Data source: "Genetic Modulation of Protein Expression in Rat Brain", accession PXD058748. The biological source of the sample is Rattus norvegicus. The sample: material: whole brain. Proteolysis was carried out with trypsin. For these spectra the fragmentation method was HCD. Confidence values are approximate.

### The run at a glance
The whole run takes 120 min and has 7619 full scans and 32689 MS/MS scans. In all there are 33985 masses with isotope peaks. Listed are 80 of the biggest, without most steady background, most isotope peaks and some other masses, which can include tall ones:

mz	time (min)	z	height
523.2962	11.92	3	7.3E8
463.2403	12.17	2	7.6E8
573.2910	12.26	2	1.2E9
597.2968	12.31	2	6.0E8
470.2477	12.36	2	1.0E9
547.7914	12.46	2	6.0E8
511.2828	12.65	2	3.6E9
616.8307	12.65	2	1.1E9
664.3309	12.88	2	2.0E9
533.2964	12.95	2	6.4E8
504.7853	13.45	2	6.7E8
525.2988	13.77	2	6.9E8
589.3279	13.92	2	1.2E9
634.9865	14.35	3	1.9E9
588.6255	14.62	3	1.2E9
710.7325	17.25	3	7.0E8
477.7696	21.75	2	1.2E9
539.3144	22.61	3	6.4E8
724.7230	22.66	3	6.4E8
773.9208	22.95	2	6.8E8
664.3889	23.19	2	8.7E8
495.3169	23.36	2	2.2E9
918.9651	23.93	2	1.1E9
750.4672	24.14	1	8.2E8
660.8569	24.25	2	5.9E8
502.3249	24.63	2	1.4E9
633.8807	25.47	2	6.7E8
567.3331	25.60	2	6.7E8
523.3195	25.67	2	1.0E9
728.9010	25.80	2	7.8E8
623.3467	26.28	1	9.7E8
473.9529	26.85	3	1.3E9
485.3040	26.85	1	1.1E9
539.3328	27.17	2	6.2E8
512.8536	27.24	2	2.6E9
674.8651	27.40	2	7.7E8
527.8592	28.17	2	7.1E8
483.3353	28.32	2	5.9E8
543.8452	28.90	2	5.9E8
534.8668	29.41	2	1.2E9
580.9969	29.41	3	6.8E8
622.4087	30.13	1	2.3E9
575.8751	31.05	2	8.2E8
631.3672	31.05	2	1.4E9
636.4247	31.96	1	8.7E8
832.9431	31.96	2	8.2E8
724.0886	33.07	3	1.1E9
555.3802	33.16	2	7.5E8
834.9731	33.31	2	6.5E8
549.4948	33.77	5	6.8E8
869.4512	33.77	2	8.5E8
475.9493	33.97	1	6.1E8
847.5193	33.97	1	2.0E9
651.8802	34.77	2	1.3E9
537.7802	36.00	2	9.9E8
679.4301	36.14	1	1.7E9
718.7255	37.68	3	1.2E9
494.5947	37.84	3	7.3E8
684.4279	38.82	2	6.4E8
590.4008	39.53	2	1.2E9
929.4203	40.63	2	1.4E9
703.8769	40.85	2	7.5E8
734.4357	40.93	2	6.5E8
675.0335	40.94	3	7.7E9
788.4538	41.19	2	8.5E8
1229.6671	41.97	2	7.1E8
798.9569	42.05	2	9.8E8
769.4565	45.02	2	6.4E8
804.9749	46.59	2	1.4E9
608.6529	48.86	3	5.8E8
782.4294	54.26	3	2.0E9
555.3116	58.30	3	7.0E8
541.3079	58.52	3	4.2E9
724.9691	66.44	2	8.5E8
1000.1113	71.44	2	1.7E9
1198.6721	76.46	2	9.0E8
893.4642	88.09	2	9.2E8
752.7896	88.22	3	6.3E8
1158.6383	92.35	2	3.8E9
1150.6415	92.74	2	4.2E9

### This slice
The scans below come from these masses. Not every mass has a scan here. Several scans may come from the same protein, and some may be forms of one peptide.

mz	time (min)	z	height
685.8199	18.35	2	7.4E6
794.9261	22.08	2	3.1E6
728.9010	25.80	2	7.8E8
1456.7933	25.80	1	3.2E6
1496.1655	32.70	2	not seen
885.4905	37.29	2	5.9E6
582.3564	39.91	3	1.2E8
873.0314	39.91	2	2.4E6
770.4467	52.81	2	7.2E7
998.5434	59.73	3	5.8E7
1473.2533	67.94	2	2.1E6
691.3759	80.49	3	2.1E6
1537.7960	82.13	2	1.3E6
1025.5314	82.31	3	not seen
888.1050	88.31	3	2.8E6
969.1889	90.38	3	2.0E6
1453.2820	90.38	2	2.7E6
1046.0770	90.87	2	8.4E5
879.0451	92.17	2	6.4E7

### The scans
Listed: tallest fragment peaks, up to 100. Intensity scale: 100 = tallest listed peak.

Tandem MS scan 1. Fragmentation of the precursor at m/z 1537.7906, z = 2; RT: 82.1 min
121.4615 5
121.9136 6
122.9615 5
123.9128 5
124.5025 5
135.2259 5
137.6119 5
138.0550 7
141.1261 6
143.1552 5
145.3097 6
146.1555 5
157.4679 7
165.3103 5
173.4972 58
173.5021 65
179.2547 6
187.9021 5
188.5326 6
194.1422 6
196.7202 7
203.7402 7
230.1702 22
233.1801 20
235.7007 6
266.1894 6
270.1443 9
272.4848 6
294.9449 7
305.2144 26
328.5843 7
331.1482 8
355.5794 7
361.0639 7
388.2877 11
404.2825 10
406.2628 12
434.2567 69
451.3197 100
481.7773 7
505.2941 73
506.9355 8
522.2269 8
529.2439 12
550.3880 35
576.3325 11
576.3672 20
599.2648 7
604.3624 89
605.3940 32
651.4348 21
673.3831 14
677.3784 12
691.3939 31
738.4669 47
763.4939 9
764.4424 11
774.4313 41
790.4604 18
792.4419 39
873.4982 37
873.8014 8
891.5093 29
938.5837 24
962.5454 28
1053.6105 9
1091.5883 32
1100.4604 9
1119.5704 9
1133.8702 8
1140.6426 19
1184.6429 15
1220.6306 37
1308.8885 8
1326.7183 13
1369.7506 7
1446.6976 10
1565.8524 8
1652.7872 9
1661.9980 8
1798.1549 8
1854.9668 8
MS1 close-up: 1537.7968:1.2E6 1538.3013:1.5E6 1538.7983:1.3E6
ID: [+304.2071]-EAVSTVAEEPATMQWSDSLSTVK[+304.2071] [99%]
Protein: Ankyrin 2 (Ank2, F1M5N3)
What each peak is: 451.3197 y1; 604.3624 b3; 505.2941 b2; 434.2567 b1; 738.4669 y4; 774.4313 b5-H2O; 792.4419 b5; 1220.6306 b9; 873.4982 b6-H2O; 550.3880 y2; 1091.5883 b8; 691.3939 b4; 891.5093 b6; 962.5454 b7; 305.2144 intact tag; 938.5837 y6; 651.4348 y3; 576.3672 a3; 1140.6426 y8; 673.3831 b4-H2O; 1326.7183 y9; 406.2628 a1; 529.2439 int PATMQ; 764.4424 a5; 1053.6105 y7; 270.1443 int PAT; 1854.9668 y14

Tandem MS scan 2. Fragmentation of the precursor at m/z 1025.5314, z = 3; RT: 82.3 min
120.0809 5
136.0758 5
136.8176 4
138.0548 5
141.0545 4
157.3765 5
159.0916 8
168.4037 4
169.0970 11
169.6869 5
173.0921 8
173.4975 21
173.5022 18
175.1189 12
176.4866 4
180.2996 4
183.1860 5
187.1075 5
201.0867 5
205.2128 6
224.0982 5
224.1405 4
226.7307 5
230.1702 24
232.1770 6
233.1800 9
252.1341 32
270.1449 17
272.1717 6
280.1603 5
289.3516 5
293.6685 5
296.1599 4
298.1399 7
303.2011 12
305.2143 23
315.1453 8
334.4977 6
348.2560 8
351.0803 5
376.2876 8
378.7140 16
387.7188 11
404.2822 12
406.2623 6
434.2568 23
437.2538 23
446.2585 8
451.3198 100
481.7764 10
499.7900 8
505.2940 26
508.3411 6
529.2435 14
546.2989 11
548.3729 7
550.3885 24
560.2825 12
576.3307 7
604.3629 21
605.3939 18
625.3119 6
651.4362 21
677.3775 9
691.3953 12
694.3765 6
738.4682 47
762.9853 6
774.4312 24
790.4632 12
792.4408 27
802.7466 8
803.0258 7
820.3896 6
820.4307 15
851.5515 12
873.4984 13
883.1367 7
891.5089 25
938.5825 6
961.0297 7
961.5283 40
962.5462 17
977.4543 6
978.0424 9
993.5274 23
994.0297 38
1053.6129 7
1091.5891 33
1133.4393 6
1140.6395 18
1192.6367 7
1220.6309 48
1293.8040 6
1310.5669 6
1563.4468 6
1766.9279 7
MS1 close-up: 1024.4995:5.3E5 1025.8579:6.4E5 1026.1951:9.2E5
The same neutral mass as scan 1, in a different charge state and at about the same time. Recurring here: scan 1's b9, y1, y2, y3, y4, y6, y7 and y8.
ID: [+304.2071]-EAVSTVAEEPATMQWSDSLSTVK[+304.2071] [99%]
Protein: Ankyrin 2 (Ank2, F1M5N3)
What each peak is: 451.3198 y1; 1220.6309 b9; 738.4682 y4; 1091.5891 b8; 252.1341 int PAT-H2O; 792.4408 b5; 505.2940 b2; 891.5089 b6; 774.4312 b5-H2O; 550.3885 y2; 434.2568 b1; 305.2143 intact tag; 604.3629 b3; 651.4362 y3; 1140.6395 y8; 962.5462 b7; 270.1449 int PAT; 529.2435 int PATMQ; 873.4984 b6-H2O; 691.3953 b4; 851.5515 y5; 169.0970 int PA; 159.0916 immonium W; 173.0921 int AT; 315.1453 int QW; 1192.6367 a9; 1053.6129 y7; 298.1399 int EPA; 406.2623 a1; 938.5825 y6; 201.0867 int AE; 187.1075 int VS

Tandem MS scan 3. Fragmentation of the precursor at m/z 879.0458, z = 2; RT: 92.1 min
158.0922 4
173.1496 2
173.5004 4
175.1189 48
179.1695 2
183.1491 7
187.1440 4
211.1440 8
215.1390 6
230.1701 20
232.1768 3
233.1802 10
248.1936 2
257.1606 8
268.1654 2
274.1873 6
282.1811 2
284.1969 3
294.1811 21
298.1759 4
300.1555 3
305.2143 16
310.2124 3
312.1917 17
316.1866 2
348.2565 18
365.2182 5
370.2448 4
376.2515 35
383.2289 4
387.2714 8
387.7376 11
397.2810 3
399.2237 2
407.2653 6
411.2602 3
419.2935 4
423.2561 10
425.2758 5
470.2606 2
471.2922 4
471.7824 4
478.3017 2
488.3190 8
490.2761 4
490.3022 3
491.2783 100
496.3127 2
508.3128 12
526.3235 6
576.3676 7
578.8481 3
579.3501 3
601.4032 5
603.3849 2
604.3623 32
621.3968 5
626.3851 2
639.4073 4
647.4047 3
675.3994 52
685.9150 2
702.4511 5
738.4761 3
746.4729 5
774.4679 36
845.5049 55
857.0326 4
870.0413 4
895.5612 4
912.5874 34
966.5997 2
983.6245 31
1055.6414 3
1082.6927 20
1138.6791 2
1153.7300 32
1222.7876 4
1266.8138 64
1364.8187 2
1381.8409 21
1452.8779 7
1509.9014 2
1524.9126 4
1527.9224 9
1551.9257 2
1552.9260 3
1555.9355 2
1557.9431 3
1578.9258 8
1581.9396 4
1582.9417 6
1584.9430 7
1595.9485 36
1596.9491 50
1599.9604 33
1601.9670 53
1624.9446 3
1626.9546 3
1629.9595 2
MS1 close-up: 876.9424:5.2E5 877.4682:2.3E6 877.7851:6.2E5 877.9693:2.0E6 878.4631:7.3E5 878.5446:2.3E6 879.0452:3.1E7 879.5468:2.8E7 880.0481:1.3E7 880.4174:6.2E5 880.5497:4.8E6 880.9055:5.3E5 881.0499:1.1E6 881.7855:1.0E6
ID: [+304.2071]-ADIAVAPLTITLVR [99%]
Protein: Glutamate receptor 3 (Gria3, P19492)
What each peak is: 491.2783 b2; 1266.8138 y12; 845.5049 b6; 675.3994 b4; 175.1189 y1; 774.4679 b5; 376.2515 b1; 912.5874 y8; 1153.7300 y11; 604.3623 b3; 983.6245 y9; 1381.8409 y13; 294.1811 int PLT-H2O; 1082.6927 y10; 348.2565 a1; 312.1917 int PLT; 305.2143 intact tag; 257.1606 y2-NH3; 488.3190 y4; 387.2714 y3; 211.1440 int PL; 183.1491 int PL-CO; 576.3676 a3; 215.1390 int LT; 526.3235 int PLTIT; 274.1873 y2; 702.4511 y6; 601.4032 y5; 425.2758 int PLTI; 746.4729 a5; 639.4073 int PLTITL; 870.0413 precursor-H2O++; 298.1759 int TIT-H2O; 187.1440 int LT-CO; 895.5612 y8-NH3; 158.0922 y1-NH3; 370.2448 y3-NH3; 383.2289 int APLT; 471.2922 y4-NH3; 1055.6414 b8; 647.4047 a4; 300.1555 int DIA; 284.1969 int IAV; 268.1654 int VAP; 966.5997 y9-NH3; 1364.8187 y13-NH3; 399.2237 int DIAV; 282.1811 int APL; 316.1866 int TIT; 1138.6791 b9-H2O

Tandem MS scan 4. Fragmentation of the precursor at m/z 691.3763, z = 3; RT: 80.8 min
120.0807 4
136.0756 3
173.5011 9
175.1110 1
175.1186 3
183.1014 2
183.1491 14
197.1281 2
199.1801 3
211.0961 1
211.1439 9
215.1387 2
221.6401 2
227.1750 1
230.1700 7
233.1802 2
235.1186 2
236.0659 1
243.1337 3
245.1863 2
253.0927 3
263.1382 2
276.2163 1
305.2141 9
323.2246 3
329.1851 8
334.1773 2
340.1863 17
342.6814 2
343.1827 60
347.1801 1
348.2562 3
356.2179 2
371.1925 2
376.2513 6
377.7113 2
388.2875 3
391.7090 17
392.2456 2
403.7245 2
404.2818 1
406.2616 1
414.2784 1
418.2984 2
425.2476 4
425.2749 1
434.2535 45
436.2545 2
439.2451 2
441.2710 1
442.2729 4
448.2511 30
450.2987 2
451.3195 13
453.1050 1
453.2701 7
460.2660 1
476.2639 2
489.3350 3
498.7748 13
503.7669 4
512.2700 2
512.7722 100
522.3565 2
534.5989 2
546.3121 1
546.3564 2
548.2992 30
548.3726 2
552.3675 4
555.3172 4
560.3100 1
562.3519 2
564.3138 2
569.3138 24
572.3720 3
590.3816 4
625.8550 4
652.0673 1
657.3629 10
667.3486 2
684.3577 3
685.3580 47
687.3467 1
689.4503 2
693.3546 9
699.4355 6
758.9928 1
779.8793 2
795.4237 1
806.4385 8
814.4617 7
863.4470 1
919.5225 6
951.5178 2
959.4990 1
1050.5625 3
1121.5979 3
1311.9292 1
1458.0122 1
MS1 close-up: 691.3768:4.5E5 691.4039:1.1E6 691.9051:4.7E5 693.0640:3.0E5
ID: [+304.2071]-MQELLMAHDFTK[+304.2071] [90%]
Protein: EH domain-containing protein 2 (Ehd2, Q4V8H8)
What each peak is: 451.3195 y1; 693.3546 b3; 305.2141 intact tag; 806.4385 b4; 814.4617 y4; 919.5225 b5; 699.4355 y3; 552.3675 y2; 120.0807 immonium F; 1050.5625 b6; 1121.5979 b7; 436.2545 b1; 951.5178 y5; 476.2639 y5++; 564.3138 b2; 687.3467 b9++

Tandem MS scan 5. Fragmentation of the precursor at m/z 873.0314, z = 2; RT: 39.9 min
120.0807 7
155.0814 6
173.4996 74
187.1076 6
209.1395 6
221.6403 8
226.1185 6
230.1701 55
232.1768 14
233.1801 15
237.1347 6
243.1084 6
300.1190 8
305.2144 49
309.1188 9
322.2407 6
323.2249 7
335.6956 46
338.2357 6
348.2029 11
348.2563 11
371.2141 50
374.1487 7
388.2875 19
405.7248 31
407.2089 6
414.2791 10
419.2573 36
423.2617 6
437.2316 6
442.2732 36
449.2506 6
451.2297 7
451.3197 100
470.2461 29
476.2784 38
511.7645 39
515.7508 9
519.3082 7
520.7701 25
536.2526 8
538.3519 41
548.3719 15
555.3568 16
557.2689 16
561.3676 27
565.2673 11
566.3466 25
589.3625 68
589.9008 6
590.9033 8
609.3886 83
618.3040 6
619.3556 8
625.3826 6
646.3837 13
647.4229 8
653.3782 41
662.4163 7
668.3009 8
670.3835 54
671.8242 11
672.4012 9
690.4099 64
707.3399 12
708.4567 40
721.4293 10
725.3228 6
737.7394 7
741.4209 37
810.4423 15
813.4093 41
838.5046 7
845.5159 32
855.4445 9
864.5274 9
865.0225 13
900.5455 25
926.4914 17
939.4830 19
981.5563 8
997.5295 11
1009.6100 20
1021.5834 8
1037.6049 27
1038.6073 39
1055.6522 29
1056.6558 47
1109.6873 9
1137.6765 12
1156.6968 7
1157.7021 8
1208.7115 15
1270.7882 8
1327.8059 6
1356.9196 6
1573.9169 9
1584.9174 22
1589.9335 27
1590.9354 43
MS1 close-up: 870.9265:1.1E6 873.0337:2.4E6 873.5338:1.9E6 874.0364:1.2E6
ID: [+304.2071]-NGITPLHVASK[+304.2071] [99%]
Protein: Ankyrin 2 (Ank2, F1M5N3)
What each peak is: 451.3197 y1; 609.3886 y3; 589.3625 b3; 690.4099 b4; 305.2144 intact tag; 538.3519 y2; 708.4567 y4; 476.2784 b2; 419.2573 b1; 845.5159 y5; 1055.6522 y7; 561.3676 a3; 1037.6049 b7; 900.5455 b6; 1009.6100 a7; 348.2029 int PLH; 672.4012 b4-H2O; 1157.7021 y8 isotope; 519.3082 b7++; 662.4163 a4; 1156.6968 y8; 423.2617 y5++; 449.2506 int TPLH

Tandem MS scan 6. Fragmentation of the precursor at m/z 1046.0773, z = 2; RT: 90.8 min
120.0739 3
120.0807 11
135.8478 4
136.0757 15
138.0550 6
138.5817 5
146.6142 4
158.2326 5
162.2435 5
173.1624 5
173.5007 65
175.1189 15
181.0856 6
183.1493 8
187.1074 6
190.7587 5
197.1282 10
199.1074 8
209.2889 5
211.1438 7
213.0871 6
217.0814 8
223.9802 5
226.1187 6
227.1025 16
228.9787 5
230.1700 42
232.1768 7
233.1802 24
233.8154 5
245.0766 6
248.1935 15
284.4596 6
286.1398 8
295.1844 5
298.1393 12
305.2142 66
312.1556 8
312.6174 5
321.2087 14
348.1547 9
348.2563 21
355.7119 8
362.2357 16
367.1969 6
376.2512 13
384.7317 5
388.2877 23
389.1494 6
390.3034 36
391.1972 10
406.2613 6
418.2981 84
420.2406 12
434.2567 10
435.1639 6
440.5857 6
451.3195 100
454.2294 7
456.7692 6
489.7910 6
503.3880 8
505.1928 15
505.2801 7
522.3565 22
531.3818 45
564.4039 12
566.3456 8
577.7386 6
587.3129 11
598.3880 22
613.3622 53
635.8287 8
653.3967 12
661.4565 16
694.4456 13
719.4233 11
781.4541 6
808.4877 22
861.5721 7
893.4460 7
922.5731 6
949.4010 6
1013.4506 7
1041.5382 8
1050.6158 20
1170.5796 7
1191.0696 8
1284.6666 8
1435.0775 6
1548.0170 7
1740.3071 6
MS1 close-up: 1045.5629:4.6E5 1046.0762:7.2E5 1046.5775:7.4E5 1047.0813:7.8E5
ID: [+304.2071]-LLYNLEMEQMAK[+304.2071] [99%]
Protein: Brefeldin A-inhibited guanine nucleotide-exchange protein 1 (Arfgef1, D4A631)
What each peak is: 451.3195 y1; 418.2981 b1; 305.2142 intact tag; 531.3818 b2; 390.3034 a1; 522.3565 y2; 808.4877 b4; 1050.6158 b6; 136.0757 immonium Y; 694.4456 b3; 653.3967 y3; 391.1972 int LYN; 1041.5382 y6; 503.3880 a2; 1170.5796 y7; 781.4541 y4; 389.1494 int MEQ

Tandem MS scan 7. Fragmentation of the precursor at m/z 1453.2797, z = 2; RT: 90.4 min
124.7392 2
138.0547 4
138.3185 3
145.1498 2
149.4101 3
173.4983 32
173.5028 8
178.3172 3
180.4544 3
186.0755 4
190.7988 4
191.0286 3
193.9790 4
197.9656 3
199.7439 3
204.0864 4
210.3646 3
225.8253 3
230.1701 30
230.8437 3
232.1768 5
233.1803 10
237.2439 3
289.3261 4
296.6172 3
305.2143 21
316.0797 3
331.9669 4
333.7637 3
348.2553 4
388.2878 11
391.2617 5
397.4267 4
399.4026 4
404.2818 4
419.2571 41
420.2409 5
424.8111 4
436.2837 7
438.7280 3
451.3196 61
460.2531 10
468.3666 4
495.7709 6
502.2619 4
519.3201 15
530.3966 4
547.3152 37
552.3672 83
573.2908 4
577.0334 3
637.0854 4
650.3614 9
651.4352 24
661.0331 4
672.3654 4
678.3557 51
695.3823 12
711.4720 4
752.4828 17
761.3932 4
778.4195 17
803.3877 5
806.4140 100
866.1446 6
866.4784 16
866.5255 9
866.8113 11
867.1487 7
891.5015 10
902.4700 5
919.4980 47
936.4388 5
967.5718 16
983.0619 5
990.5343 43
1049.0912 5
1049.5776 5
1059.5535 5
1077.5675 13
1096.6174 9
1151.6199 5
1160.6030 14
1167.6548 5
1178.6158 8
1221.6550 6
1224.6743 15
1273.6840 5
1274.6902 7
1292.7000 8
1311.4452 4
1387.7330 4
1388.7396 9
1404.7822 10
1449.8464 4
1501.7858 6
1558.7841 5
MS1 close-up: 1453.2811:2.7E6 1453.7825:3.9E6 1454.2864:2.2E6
ID: [+304.2071]-NQMQIASTLLNYGAETNTVTK[+304.2071] [99%]
Protein: Ankyrin 2 (Ank2, F1M5N3)
What each peak is: 806.4140 b4; 552.3672 y2; 451.3196 y1; 678.3557 b3; 919.4980 b5; 990.5343 b6; 419.2571 b1; 547.3152 b2; 651.4352 y3; 305.2143 intact tag; 752.4828 y4; 778.4195 a4; 967.5718 y6; 1224.6743 y9; 519.3201 a2; 1160.6030 b8-H2O; 1077.5675 b7; 891.5015 a5; 1404.7822 b10; 1096.6174 y7; 650.3614 a3; 866.5255 y5; 1178.6158 b8; 1274.6902 b9-H2O isotope; 1501.7858 y11; 1167.6548 y8; 902.4700 b5-NH3; 1049.5776 a7; 1059.5535 b7-H2O; 1273.6840 b9-H2O; 391.2617 a1; 1387.7330 y10

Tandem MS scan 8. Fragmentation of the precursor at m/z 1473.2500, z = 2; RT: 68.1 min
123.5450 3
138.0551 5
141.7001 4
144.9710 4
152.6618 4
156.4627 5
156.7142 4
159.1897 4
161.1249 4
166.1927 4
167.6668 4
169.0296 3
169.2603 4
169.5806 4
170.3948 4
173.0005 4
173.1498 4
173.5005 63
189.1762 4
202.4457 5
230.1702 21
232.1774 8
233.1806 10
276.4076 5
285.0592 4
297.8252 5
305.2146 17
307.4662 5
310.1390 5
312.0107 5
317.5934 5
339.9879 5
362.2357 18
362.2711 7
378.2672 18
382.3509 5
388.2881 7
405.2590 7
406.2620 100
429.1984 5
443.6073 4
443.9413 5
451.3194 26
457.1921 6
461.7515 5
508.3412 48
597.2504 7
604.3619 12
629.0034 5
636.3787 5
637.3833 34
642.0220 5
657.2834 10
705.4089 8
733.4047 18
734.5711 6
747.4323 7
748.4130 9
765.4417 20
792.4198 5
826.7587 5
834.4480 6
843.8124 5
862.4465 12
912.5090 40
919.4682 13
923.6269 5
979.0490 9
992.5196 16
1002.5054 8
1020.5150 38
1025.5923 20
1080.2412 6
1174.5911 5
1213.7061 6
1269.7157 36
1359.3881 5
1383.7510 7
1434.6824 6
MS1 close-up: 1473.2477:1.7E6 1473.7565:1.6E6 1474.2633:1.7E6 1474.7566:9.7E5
ID: [+304.2071]-TPTEEGTPTSEQNPFLFQEGK[+304.2071] [99%]
Protein: Ankyrin 2 (Ank2, F1M5N3)
What each peak is: 406.2620 b1; 508.3412 y2; 912.5090 y5; 1020.5150 b7; 1269.7157 y8; 637.3833 y3; 451.3194 y1; 765.4417 y4; 1025.5923 y6; 733.4047 b4; 378.2672 a1; 305.2146 intact tag; 992.5196 a7; 919.4682 b6; 862.4465 b5; 604.3619 b3; 657.2834 int PTSEQN; 748.4130 y4-NH3; 705.4089 a4; 1002.5054 b7-H2O; 1383.7510 y9; 747.4323 y4-H2O; 834.4480 a5; 1434.6824 b11; 457.1921 int PTEE

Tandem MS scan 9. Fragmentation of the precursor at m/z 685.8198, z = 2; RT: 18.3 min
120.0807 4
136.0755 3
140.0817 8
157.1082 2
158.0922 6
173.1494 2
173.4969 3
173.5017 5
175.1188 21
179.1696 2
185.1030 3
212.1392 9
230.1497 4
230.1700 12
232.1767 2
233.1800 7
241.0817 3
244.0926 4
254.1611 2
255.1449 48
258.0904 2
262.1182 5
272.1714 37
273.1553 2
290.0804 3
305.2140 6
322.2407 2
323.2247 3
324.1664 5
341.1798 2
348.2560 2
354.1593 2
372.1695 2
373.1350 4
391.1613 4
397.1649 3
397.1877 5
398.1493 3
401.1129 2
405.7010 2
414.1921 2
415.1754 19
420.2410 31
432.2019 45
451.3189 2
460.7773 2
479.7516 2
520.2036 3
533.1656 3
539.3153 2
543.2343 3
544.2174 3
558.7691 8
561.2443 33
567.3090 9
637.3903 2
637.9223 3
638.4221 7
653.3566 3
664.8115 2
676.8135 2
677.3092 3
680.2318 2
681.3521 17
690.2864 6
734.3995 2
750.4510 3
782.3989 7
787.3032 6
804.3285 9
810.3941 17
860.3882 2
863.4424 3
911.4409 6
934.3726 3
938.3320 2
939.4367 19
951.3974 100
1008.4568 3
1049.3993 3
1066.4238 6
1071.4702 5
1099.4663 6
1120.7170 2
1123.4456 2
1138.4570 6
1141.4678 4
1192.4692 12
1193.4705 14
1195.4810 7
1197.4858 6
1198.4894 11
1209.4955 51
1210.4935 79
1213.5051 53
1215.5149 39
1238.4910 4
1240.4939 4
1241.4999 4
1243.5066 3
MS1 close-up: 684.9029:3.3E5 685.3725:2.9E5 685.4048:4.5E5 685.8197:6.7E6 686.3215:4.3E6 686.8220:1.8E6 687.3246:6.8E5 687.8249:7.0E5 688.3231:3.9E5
ID: [+304.2071]-DFNEEC[+57.0215]PR [99%]
Protein: Scaffold protein ILK (Ilk, Q99J82)
What each peak is: 951.3974 y7; 255.1449 y2-NH3; 432.2019 y3; 272.1714 y2; 561.2443 y4; 420.2410 b1; 175.1188 y1; 939.4367 b5; 415.1754 y3-NH3; 681.3521 b3; 810.3941 b4; 567.3090 b2; 804.3285 y6; 782.3989 a4; 787.3032 y6-NH3; 158.0922 y1-NH3; 1099.4663 b6; 690.2864 y5; 305.2140 intact tag; 911.4409 a5; 1071.4702 a6; 262.1182 int FN; 244.0926 int NE; 373.1350 int NEE; 391.1613 int FNE; 120.0807 immonium F; 653.3566 a3; 677.3092 precursor-NH3++; 520.2036 int FNEE; 533.1656 int NEEC[+57.0215]; 543.2343 y4-H2O; 290.0804 int EC[+57.0215]; 544.2174 y4-NH3; 934.3726 y7-NH3; 254.1611 y2-H2O; 258.0904 int C[+57.0215]P; 157.1082 y1-H2O; 414.1921 y3-H2O; 539.3153 a2; 676.8135 precursor-H2O++

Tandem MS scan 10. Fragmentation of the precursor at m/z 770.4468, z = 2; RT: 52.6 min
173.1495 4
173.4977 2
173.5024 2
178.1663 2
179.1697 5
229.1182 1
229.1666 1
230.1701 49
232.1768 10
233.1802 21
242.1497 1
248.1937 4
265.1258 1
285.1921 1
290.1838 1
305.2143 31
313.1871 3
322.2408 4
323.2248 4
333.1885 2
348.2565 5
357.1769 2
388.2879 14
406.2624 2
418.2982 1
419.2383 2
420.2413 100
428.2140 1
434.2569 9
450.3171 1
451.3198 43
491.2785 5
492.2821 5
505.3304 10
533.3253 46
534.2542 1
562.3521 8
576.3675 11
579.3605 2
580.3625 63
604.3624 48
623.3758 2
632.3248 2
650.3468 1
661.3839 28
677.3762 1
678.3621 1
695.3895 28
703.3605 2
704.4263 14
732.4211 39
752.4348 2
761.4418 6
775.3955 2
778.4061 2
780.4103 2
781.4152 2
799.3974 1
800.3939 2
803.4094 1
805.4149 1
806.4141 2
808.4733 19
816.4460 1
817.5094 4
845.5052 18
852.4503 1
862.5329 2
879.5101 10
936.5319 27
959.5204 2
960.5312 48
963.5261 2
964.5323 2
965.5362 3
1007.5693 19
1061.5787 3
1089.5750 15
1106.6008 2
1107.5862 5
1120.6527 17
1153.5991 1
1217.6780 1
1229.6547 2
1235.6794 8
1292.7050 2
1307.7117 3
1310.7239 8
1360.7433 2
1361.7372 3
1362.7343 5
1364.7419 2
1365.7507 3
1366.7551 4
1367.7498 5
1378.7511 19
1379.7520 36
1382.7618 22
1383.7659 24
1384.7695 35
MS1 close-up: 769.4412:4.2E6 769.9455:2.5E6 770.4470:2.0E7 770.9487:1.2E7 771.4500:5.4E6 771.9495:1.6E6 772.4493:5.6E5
ID: [+304.2071]-DLAGALDEK[+304.2071] [99%]
Protein: Similar to ADP-ribosylation factor-like 10B (Predicted) (Arl8a, A6ICE2)
What each peak is: 420.2413 b1; 580.3625 y2; 604.3624 b3; 960.5312 b7; 533.3253 b2; 451.3198 y1; 732.4211 b5; 305.2143 intact tag; 695.3895 y3; 661.3839 b4; 936.5319 y6; 808.4733 y4; 1007.5693 y7; 845.5052 b6; 1120.6527 y8; 1089.5750 b8; 704.4263 a5; 576.3675 a3; 505.3304 a2; 879.5101 y5; 562.3521 y2-H2O; 761.4418 precursor-H2O++; 817.5094 a6; 313.1871 int LAGA; 1061.5787 a8; 357.1769 int GALD; 229.1182 int LD; 242.1497 int LAG; 677.3762 y3-H2O; 678.3621 y3-NH3

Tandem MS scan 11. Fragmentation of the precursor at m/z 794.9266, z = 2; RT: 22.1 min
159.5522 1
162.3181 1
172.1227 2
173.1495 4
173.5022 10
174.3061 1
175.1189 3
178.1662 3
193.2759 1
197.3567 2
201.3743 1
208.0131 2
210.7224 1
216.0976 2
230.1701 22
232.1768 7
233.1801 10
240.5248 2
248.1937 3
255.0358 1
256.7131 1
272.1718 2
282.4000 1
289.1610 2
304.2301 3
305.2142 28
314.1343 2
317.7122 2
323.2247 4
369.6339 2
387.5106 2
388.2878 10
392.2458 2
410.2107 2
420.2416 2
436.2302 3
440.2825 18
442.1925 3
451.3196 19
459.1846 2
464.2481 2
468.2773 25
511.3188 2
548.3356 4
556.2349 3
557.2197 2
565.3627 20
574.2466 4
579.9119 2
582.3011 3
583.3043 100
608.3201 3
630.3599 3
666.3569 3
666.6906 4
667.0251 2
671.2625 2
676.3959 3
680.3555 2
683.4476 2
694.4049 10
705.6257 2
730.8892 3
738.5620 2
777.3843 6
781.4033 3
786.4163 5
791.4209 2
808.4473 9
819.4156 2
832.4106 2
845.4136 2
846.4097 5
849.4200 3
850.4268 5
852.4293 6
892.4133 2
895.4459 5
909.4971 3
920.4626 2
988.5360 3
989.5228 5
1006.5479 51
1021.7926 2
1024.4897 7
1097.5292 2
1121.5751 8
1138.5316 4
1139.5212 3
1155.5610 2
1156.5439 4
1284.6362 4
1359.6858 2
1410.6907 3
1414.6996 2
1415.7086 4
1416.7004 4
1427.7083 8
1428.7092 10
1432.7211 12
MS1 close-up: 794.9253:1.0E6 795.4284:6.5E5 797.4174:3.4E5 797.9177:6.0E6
ID: [+304.2071]-YDPTNENK[+304.2071] [99%]
Protein: Neuroendocrine convertase 1 (Pcsk1, P28840)
What each peak is: 583.3043 b2; 1006.5479 y6; 305.2142 intact tag; 468.2773 b1; 565.3627 y2; 451.3196 y1; 440.2825 a1; 694.4049 y3; 808.4473 y4; 1121.5751 y7; 1024.4897 b6; 786.4163 precursor-NH3++; 895.4459 b5; 989.5228 y6-NH3; 1138.5316 b7; 548.3356 y2-NH3; 556.2349 int PTNEN; 781.4033 b4; 676.3959 y3-H2O; 442.1925 int PTNE; 909.4971 y5; 988.5360 y6-H2O; 791.4209 y4-NH3; 680.3555 b3; 459.1846 int TNEN; 216.0976 int TN; 314.1343 int DPT

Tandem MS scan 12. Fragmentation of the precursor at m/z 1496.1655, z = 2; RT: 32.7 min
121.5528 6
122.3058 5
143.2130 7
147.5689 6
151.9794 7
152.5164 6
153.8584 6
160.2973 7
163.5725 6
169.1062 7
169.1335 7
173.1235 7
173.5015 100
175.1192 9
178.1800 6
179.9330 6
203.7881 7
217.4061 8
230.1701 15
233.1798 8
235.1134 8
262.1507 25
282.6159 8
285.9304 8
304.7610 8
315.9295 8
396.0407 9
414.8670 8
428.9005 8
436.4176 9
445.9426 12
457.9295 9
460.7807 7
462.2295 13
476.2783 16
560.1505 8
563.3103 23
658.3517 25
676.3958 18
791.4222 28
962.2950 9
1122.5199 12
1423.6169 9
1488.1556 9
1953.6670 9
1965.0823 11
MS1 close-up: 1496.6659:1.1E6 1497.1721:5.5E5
ID: [+304.2071]-GNSLDSDEC[+57.0215]SLSSGTQSSGC[+57.0215]PVAESR [90%]
Protein: TIAM Rac1 associated GEF 2 (Tiam2, D3ZMS5)
What each peak is: 791.4222 b5; 658.3517 y6; 262.1507 y2; 563.3103 b3; 676.3958 b4; 476.2783 b2; 462.2295 y4; 1122.5199 b8; 175.1192 y1

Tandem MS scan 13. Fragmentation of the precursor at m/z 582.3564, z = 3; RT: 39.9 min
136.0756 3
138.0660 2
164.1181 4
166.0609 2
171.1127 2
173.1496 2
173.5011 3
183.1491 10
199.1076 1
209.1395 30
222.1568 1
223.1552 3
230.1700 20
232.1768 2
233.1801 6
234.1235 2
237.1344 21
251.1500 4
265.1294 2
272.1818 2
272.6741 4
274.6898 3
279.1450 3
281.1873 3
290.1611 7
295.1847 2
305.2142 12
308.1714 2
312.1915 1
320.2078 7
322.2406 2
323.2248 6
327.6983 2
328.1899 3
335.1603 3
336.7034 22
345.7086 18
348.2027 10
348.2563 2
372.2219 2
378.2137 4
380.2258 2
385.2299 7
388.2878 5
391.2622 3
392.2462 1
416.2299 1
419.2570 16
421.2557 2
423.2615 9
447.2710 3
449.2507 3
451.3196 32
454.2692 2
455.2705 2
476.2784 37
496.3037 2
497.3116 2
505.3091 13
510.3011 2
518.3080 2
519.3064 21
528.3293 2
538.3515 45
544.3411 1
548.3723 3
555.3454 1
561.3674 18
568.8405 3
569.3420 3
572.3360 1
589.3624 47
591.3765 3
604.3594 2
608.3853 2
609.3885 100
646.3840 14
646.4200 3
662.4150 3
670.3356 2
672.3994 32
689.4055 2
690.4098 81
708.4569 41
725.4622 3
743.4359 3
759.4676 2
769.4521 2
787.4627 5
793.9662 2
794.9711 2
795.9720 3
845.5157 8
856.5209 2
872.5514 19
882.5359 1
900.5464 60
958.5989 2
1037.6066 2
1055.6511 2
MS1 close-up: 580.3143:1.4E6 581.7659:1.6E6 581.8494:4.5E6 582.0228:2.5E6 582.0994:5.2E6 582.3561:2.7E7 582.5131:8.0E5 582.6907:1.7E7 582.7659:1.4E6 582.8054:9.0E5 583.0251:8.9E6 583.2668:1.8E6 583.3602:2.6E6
Same neutral mass as scan 5, at another charge and at about the same time. Recurring here: that scan's b7++, y1, y2, y3, y4, y5, y5++ and y7.
ID: [+304.2071]-NGITPLHVASK[+304.2071] [99%]
Protein: Ankyrin 2 (Ank2, F1M5N3)
What each peak is: 609.3885 y3; 690.4098 b4; 900.5464 b6; 589.3624 b3; 538.3515 y2; 708.4569 y4; 476.2784 b2; 672.3994 b4-H2O; 451.3196 y1; 209.1395 int HV-CO; 237.1344 int HV; 519.3064 b7++; 872.5514 a6; 561.3674 a3; 419.2570 b1; 305.2142 intact tag; 348.2027 int PLH; 423.2615 y5++; 845.5157 y5; 787.4627 b5; 251.1500 int LH; 569.3420 b8++ isotope; 391.2622 a1; 449.2507 int TPLH; 223.1552 int LH-CO; 662.4150 a4; 591.3765 y3-H2O; 568.8405 b8++; 447.2710 int PLHV; 1055.6511 y7; 528.3293 y7++; 1037.6066 b7; 958.5989 y6; 421.2557 int LHVA; 518.3080 int PLHVA; 769.4521 b5-H2O; 171.1127 int GI; 759.4676 a5; 308.1714 int HVA; 510.3011 b7-H2O++; 604.3594 b9++; 572.3360 b3-NH3; 312.1915 int ITP; 199.1076 int TP; 882.5359 b6-H2O

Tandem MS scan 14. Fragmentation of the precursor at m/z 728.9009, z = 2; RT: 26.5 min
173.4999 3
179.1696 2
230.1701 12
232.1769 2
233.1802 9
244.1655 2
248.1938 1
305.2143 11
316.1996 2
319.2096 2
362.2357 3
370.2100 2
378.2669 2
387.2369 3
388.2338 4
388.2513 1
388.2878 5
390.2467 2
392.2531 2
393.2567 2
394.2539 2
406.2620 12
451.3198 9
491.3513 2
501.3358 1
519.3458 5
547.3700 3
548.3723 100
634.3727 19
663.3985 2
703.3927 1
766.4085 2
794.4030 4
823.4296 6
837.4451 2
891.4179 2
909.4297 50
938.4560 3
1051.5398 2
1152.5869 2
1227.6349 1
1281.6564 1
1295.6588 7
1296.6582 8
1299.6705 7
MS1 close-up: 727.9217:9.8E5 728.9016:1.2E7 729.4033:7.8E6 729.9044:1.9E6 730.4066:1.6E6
ID: [+304.2071]-TLDC[+57.0215]DPK[+304.2071] [99%]
Protein: Glutamine synthetase (Glul, P09606)
What each peak is: 548.3723 y2; 909.4297 b5; 634.3727 b3; 406.2620 b1; 305.2143 intact tag; 451.3198 y1; 823.4296 y4; 519.3458 b2; 794.4030 b4; 938.4560 y5; 766.4085 a4; 663.3985 y3; 378.2669 a1; 1051.5398 y6; 891.4179 b5-H2O; 491.3513 a2; 501.3358 b2-H2O

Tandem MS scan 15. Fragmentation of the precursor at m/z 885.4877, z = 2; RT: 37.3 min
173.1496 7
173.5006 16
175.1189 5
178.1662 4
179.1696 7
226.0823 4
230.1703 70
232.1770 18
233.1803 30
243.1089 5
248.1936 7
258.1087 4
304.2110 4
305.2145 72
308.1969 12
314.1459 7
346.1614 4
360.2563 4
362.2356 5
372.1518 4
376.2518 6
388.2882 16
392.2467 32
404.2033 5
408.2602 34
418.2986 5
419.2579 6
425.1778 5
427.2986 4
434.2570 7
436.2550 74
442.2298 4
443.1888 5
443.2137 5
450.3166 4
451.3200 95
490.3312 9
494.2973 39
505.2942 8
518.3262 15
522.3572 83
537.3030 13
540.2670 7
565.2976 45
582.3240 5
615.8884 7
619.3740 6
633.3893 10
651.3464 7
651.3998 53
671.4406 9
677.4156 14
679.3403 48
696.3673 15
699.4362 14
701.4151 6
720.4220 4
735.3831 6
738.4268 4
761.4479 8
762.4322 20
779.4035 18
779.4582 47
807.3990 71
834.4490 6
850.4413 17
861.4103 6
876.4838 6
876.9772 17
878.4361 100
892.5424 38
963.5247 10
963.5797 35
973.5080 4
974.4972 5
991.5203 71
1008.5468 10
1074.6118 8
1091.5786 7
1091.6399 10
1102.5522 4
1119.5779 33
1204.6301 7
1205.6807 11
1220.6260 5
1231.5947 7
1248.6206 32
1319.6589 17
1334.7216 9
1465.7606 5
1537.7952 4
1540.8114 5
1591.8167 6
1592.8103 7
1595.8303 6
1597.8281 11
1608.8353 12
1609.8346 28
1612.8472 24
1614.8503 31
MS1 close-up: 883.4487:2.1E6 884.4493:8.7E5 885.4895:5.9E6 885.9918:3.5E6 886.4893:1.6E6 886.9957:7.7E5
ID: [+304.2071]-MENQALQEAK[+304.2071] [99%]
Protein: Brefeldin A-inhibited guanine nucleotide-exchange protein 1 (Arfgef1, D4A631)
What each peak is: 878.4361 b5; 451.3200 y1; 522.3572 y2; 436.2550 b1; 305.2145 intact tag; 991.5203 b6; 807.3990 b4; 651.3998 y3; 679.3403 b3; 779.4582 y4; 565.2976 b2; 892.5424 y5; 963.5797 y6; 408.2602 a1; 1119.5779 b7; 1248.6206 b8; 762.4322 y4-NH3; 779.4035 a4; 1319.6589 b9; 876.9772 precursor-NH3++; 850.4413 a5; 537.3030 a2; 1205.6807 y8; 633.3893 y3-H2O; 1091.6399 y7; 963.5247 a6; 1334.7216 y9; 761.4479 y4-H2O; 1074.6118 y7-NH3; 314.1459 int NQA; 1091.5786 a7; 651.3464 a3; 1231.5947 b8-NH3; 861.4103 b5-NH3; 876.4838 precursor-H2O++; 243.1089 int NQ; 443.1888 int ENQA; 974.4972 b6-NH3; 1220.6260 a8; 973.5080 b6-H2O; 1102.5522 b7-NH3; 258.1087 int QE; 442.2298 int ALQE; 372.1518 int ENQ

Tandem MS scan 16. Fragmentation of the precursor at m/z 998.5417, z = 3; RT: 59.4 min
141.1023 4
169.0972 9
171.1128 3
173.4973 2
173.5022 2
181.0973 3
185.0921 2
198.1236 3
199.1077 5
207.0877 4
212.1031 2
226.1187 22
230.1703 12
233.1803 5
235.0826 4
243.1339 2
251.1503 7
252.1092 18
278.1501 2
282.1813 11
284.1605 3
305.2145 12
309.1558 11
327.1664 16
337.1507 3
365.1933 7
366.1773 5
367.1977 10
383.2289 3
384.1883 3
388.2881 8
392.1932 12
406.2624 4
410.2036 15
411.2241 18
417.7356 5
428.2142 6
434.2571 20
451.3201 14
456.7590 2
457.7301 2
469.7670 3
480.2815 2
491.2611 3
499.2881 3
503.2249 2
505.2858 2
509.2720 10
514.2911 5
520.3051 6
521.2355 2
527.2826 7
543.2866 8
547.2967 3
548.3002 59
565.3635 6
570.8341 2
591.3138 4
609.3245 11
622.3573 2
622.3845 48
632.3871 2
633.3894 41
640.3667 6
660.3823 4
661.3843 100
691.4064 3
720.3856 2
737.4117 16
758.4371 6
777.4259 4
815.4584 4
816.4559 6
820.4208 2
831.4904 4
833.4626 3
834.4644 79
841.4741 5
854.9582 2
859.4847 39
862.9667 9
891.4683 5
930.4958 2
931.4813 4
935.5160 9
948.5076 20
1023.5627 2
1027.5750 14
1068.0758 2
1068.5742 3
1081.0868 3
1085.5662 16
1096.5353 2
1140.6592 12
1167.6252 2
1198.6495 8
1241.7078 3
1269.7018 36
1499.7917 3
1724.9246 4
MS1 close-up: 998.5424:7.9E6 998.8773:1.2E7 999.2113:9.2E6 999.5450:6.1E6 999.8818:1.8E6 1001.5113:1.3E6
ID: [+304.2071]-ENIPTPALEPQTTVIHNPDGNK[+304.2071] [99%]
Protein: Calcium/calmodulin-dependent protein kinase type II subunit delta (Camk2d, P15791)
What each peak is: 661.3843 b3; 834.4644 y5; 548.3002 b2; 622.3845 y3; 633.3894 a3; 859.4847 b5; 1269.7018 b9; 226.1187 int PQ; 434.2571 b1; 948.5076 y6; 411.2241 int PALE; 252.1092 int HN; 737.4117 y4; 1085.5662 y7; 327.1664 int PQT; 451.3201 y1; 1027.5750 b7; 1140.6592 b8; 305.2145 intact tag; 609.3245 int PTPALE; 309.1558 int PQT-H2O; 282.1813 int PAL; 367.1977 int PTPA; 862.9667 y13++; 169.0972 int PA; 543.2866 y7++; 1198.6495 y8; 527.2826 int PQTTV; 365.1933 int IHN; 251.1503 int IH; 520.3051 a2; 428.2142 int PQTT; 816.4559 y5-H2O; 565.3635 y2; 758.4371 b4; 640.3667 int PQTTVI; 841.4741 b5-H2O; 199.1077 int PT; 417.7356 y5++; 406.2624 a1; 931.4813 y6-NH3; 141.1023 int PA-CO; 1724.9246 y13; 831.4904 a5; 591.3138 y8-NH3++; 1068.5742 y17++ isotope; 383.2289 int TPAL; 198.1236 int PQ-CO; 181.0973 int PT-H2O; 171.1128 int PT-CO; 1241.7078 a9; 480.2815 int PTPAL; 243.1339 int LE; 930.4958 y6-H2O; 720.3856 y4-NH3; 1023.5627 b16++; 212.1031 int NP; 1068.0758 y17++

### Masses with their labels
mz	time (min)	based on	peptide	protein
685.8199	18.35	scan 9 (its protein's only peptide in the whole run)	[+304.2071]-DFNEEC[+57.0215]PR	Ilk (rests on one peptide)
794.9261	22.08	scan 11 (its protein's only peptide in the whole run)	[+304.2071]-YDPTNENK[+304.2071]	Pcsk1 (rests on one peptide)
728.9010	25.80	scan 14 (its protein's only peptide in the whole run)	[+304.2071]-TLDC[+57.0215]DPK[+304.2071]	Glul (rests on one peptide)
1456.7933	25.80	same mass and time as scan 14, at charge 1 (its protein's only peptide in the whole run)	[+304.2071]-TLDC[+57.0215]DPK[+304.2071]	Glul (rests on one peptide)
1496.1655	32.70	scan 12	[+304.2071]-GNSLDSDEC[+57.0215]SLSSGTQSSGC[+57.0215]PVAESR	Tiam2
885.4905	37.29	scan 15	[+304.2071]-MENQALQEAK[+304.2071]	Arfgef1
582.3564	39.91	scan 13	[+304.2071]-NGITPLHVASK[+304.2071]	Ank2
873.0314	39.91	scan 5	[+304.2071]-NGITPLHVASK[+304.2071]	Ank2
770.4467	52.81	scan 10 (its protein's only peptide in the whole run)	[+304.2071]-DLAGALDEK[+304.2071]	Arl8a (rests on one peptide)
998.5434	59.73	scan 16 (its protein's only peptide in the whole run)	[+304.2071]-ENIPTPALEPQTTVIHNPDGNK[+304.2071]	Camk2d (rests on one peptide)
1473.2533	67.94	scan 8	[+304.2071]-TPTEEGTPTSEQNPFLFQEGK[+304.2071]	Ank2
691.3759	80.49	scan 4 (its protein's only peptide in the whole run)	[+304.2071]-MQELLMAHDFTK[+304.2071]	Ehd2 (rests on one peptide)
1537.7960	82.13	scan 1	[+304.2071]-EAVSTVAEEPATMQWSDSLSTVK[+304.2071]	Ank2
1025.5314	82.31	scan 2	[+304.2071]-EAVSTVAEEPATMQWSDSLSTVK[+304.2071]	Ank2
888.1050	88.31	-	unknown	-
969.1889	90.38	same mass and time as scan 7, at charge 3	[+304.2071]-NQMQIASTLLNYGAETNTVTK[+304.2071]	Ank2
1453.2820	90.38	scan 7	[+304.2071]-NQMQIASTLLNYGAETNTVTK[+304.2071]	Ank2
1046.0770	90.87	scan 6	[+304.2071]-LLYNLEMEQMAK[+304.2071]	Arfgef1
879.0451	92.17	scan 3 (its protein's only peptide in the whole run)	[+304.2071]-ADIAVAPLTITLVR	Gria3 (rests on one peptide)

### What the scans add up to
- Scans 1, 2, 5, 7, 8 and 13: 4 peptides of Ankyrin 2 (Ank2, F1M5N3). These scans cover residues 261-271, 636-656, 3046-3066 and 3175-3197 of its 4017 residues.
- Scans 6 and 15: 2 peptides of Brefeldin A-inhibited guanine nucleotide-exchange protein 1 (Arfgef1, D4A631). These scans cover residues 209-218 and 906-917 of its 1846 residues.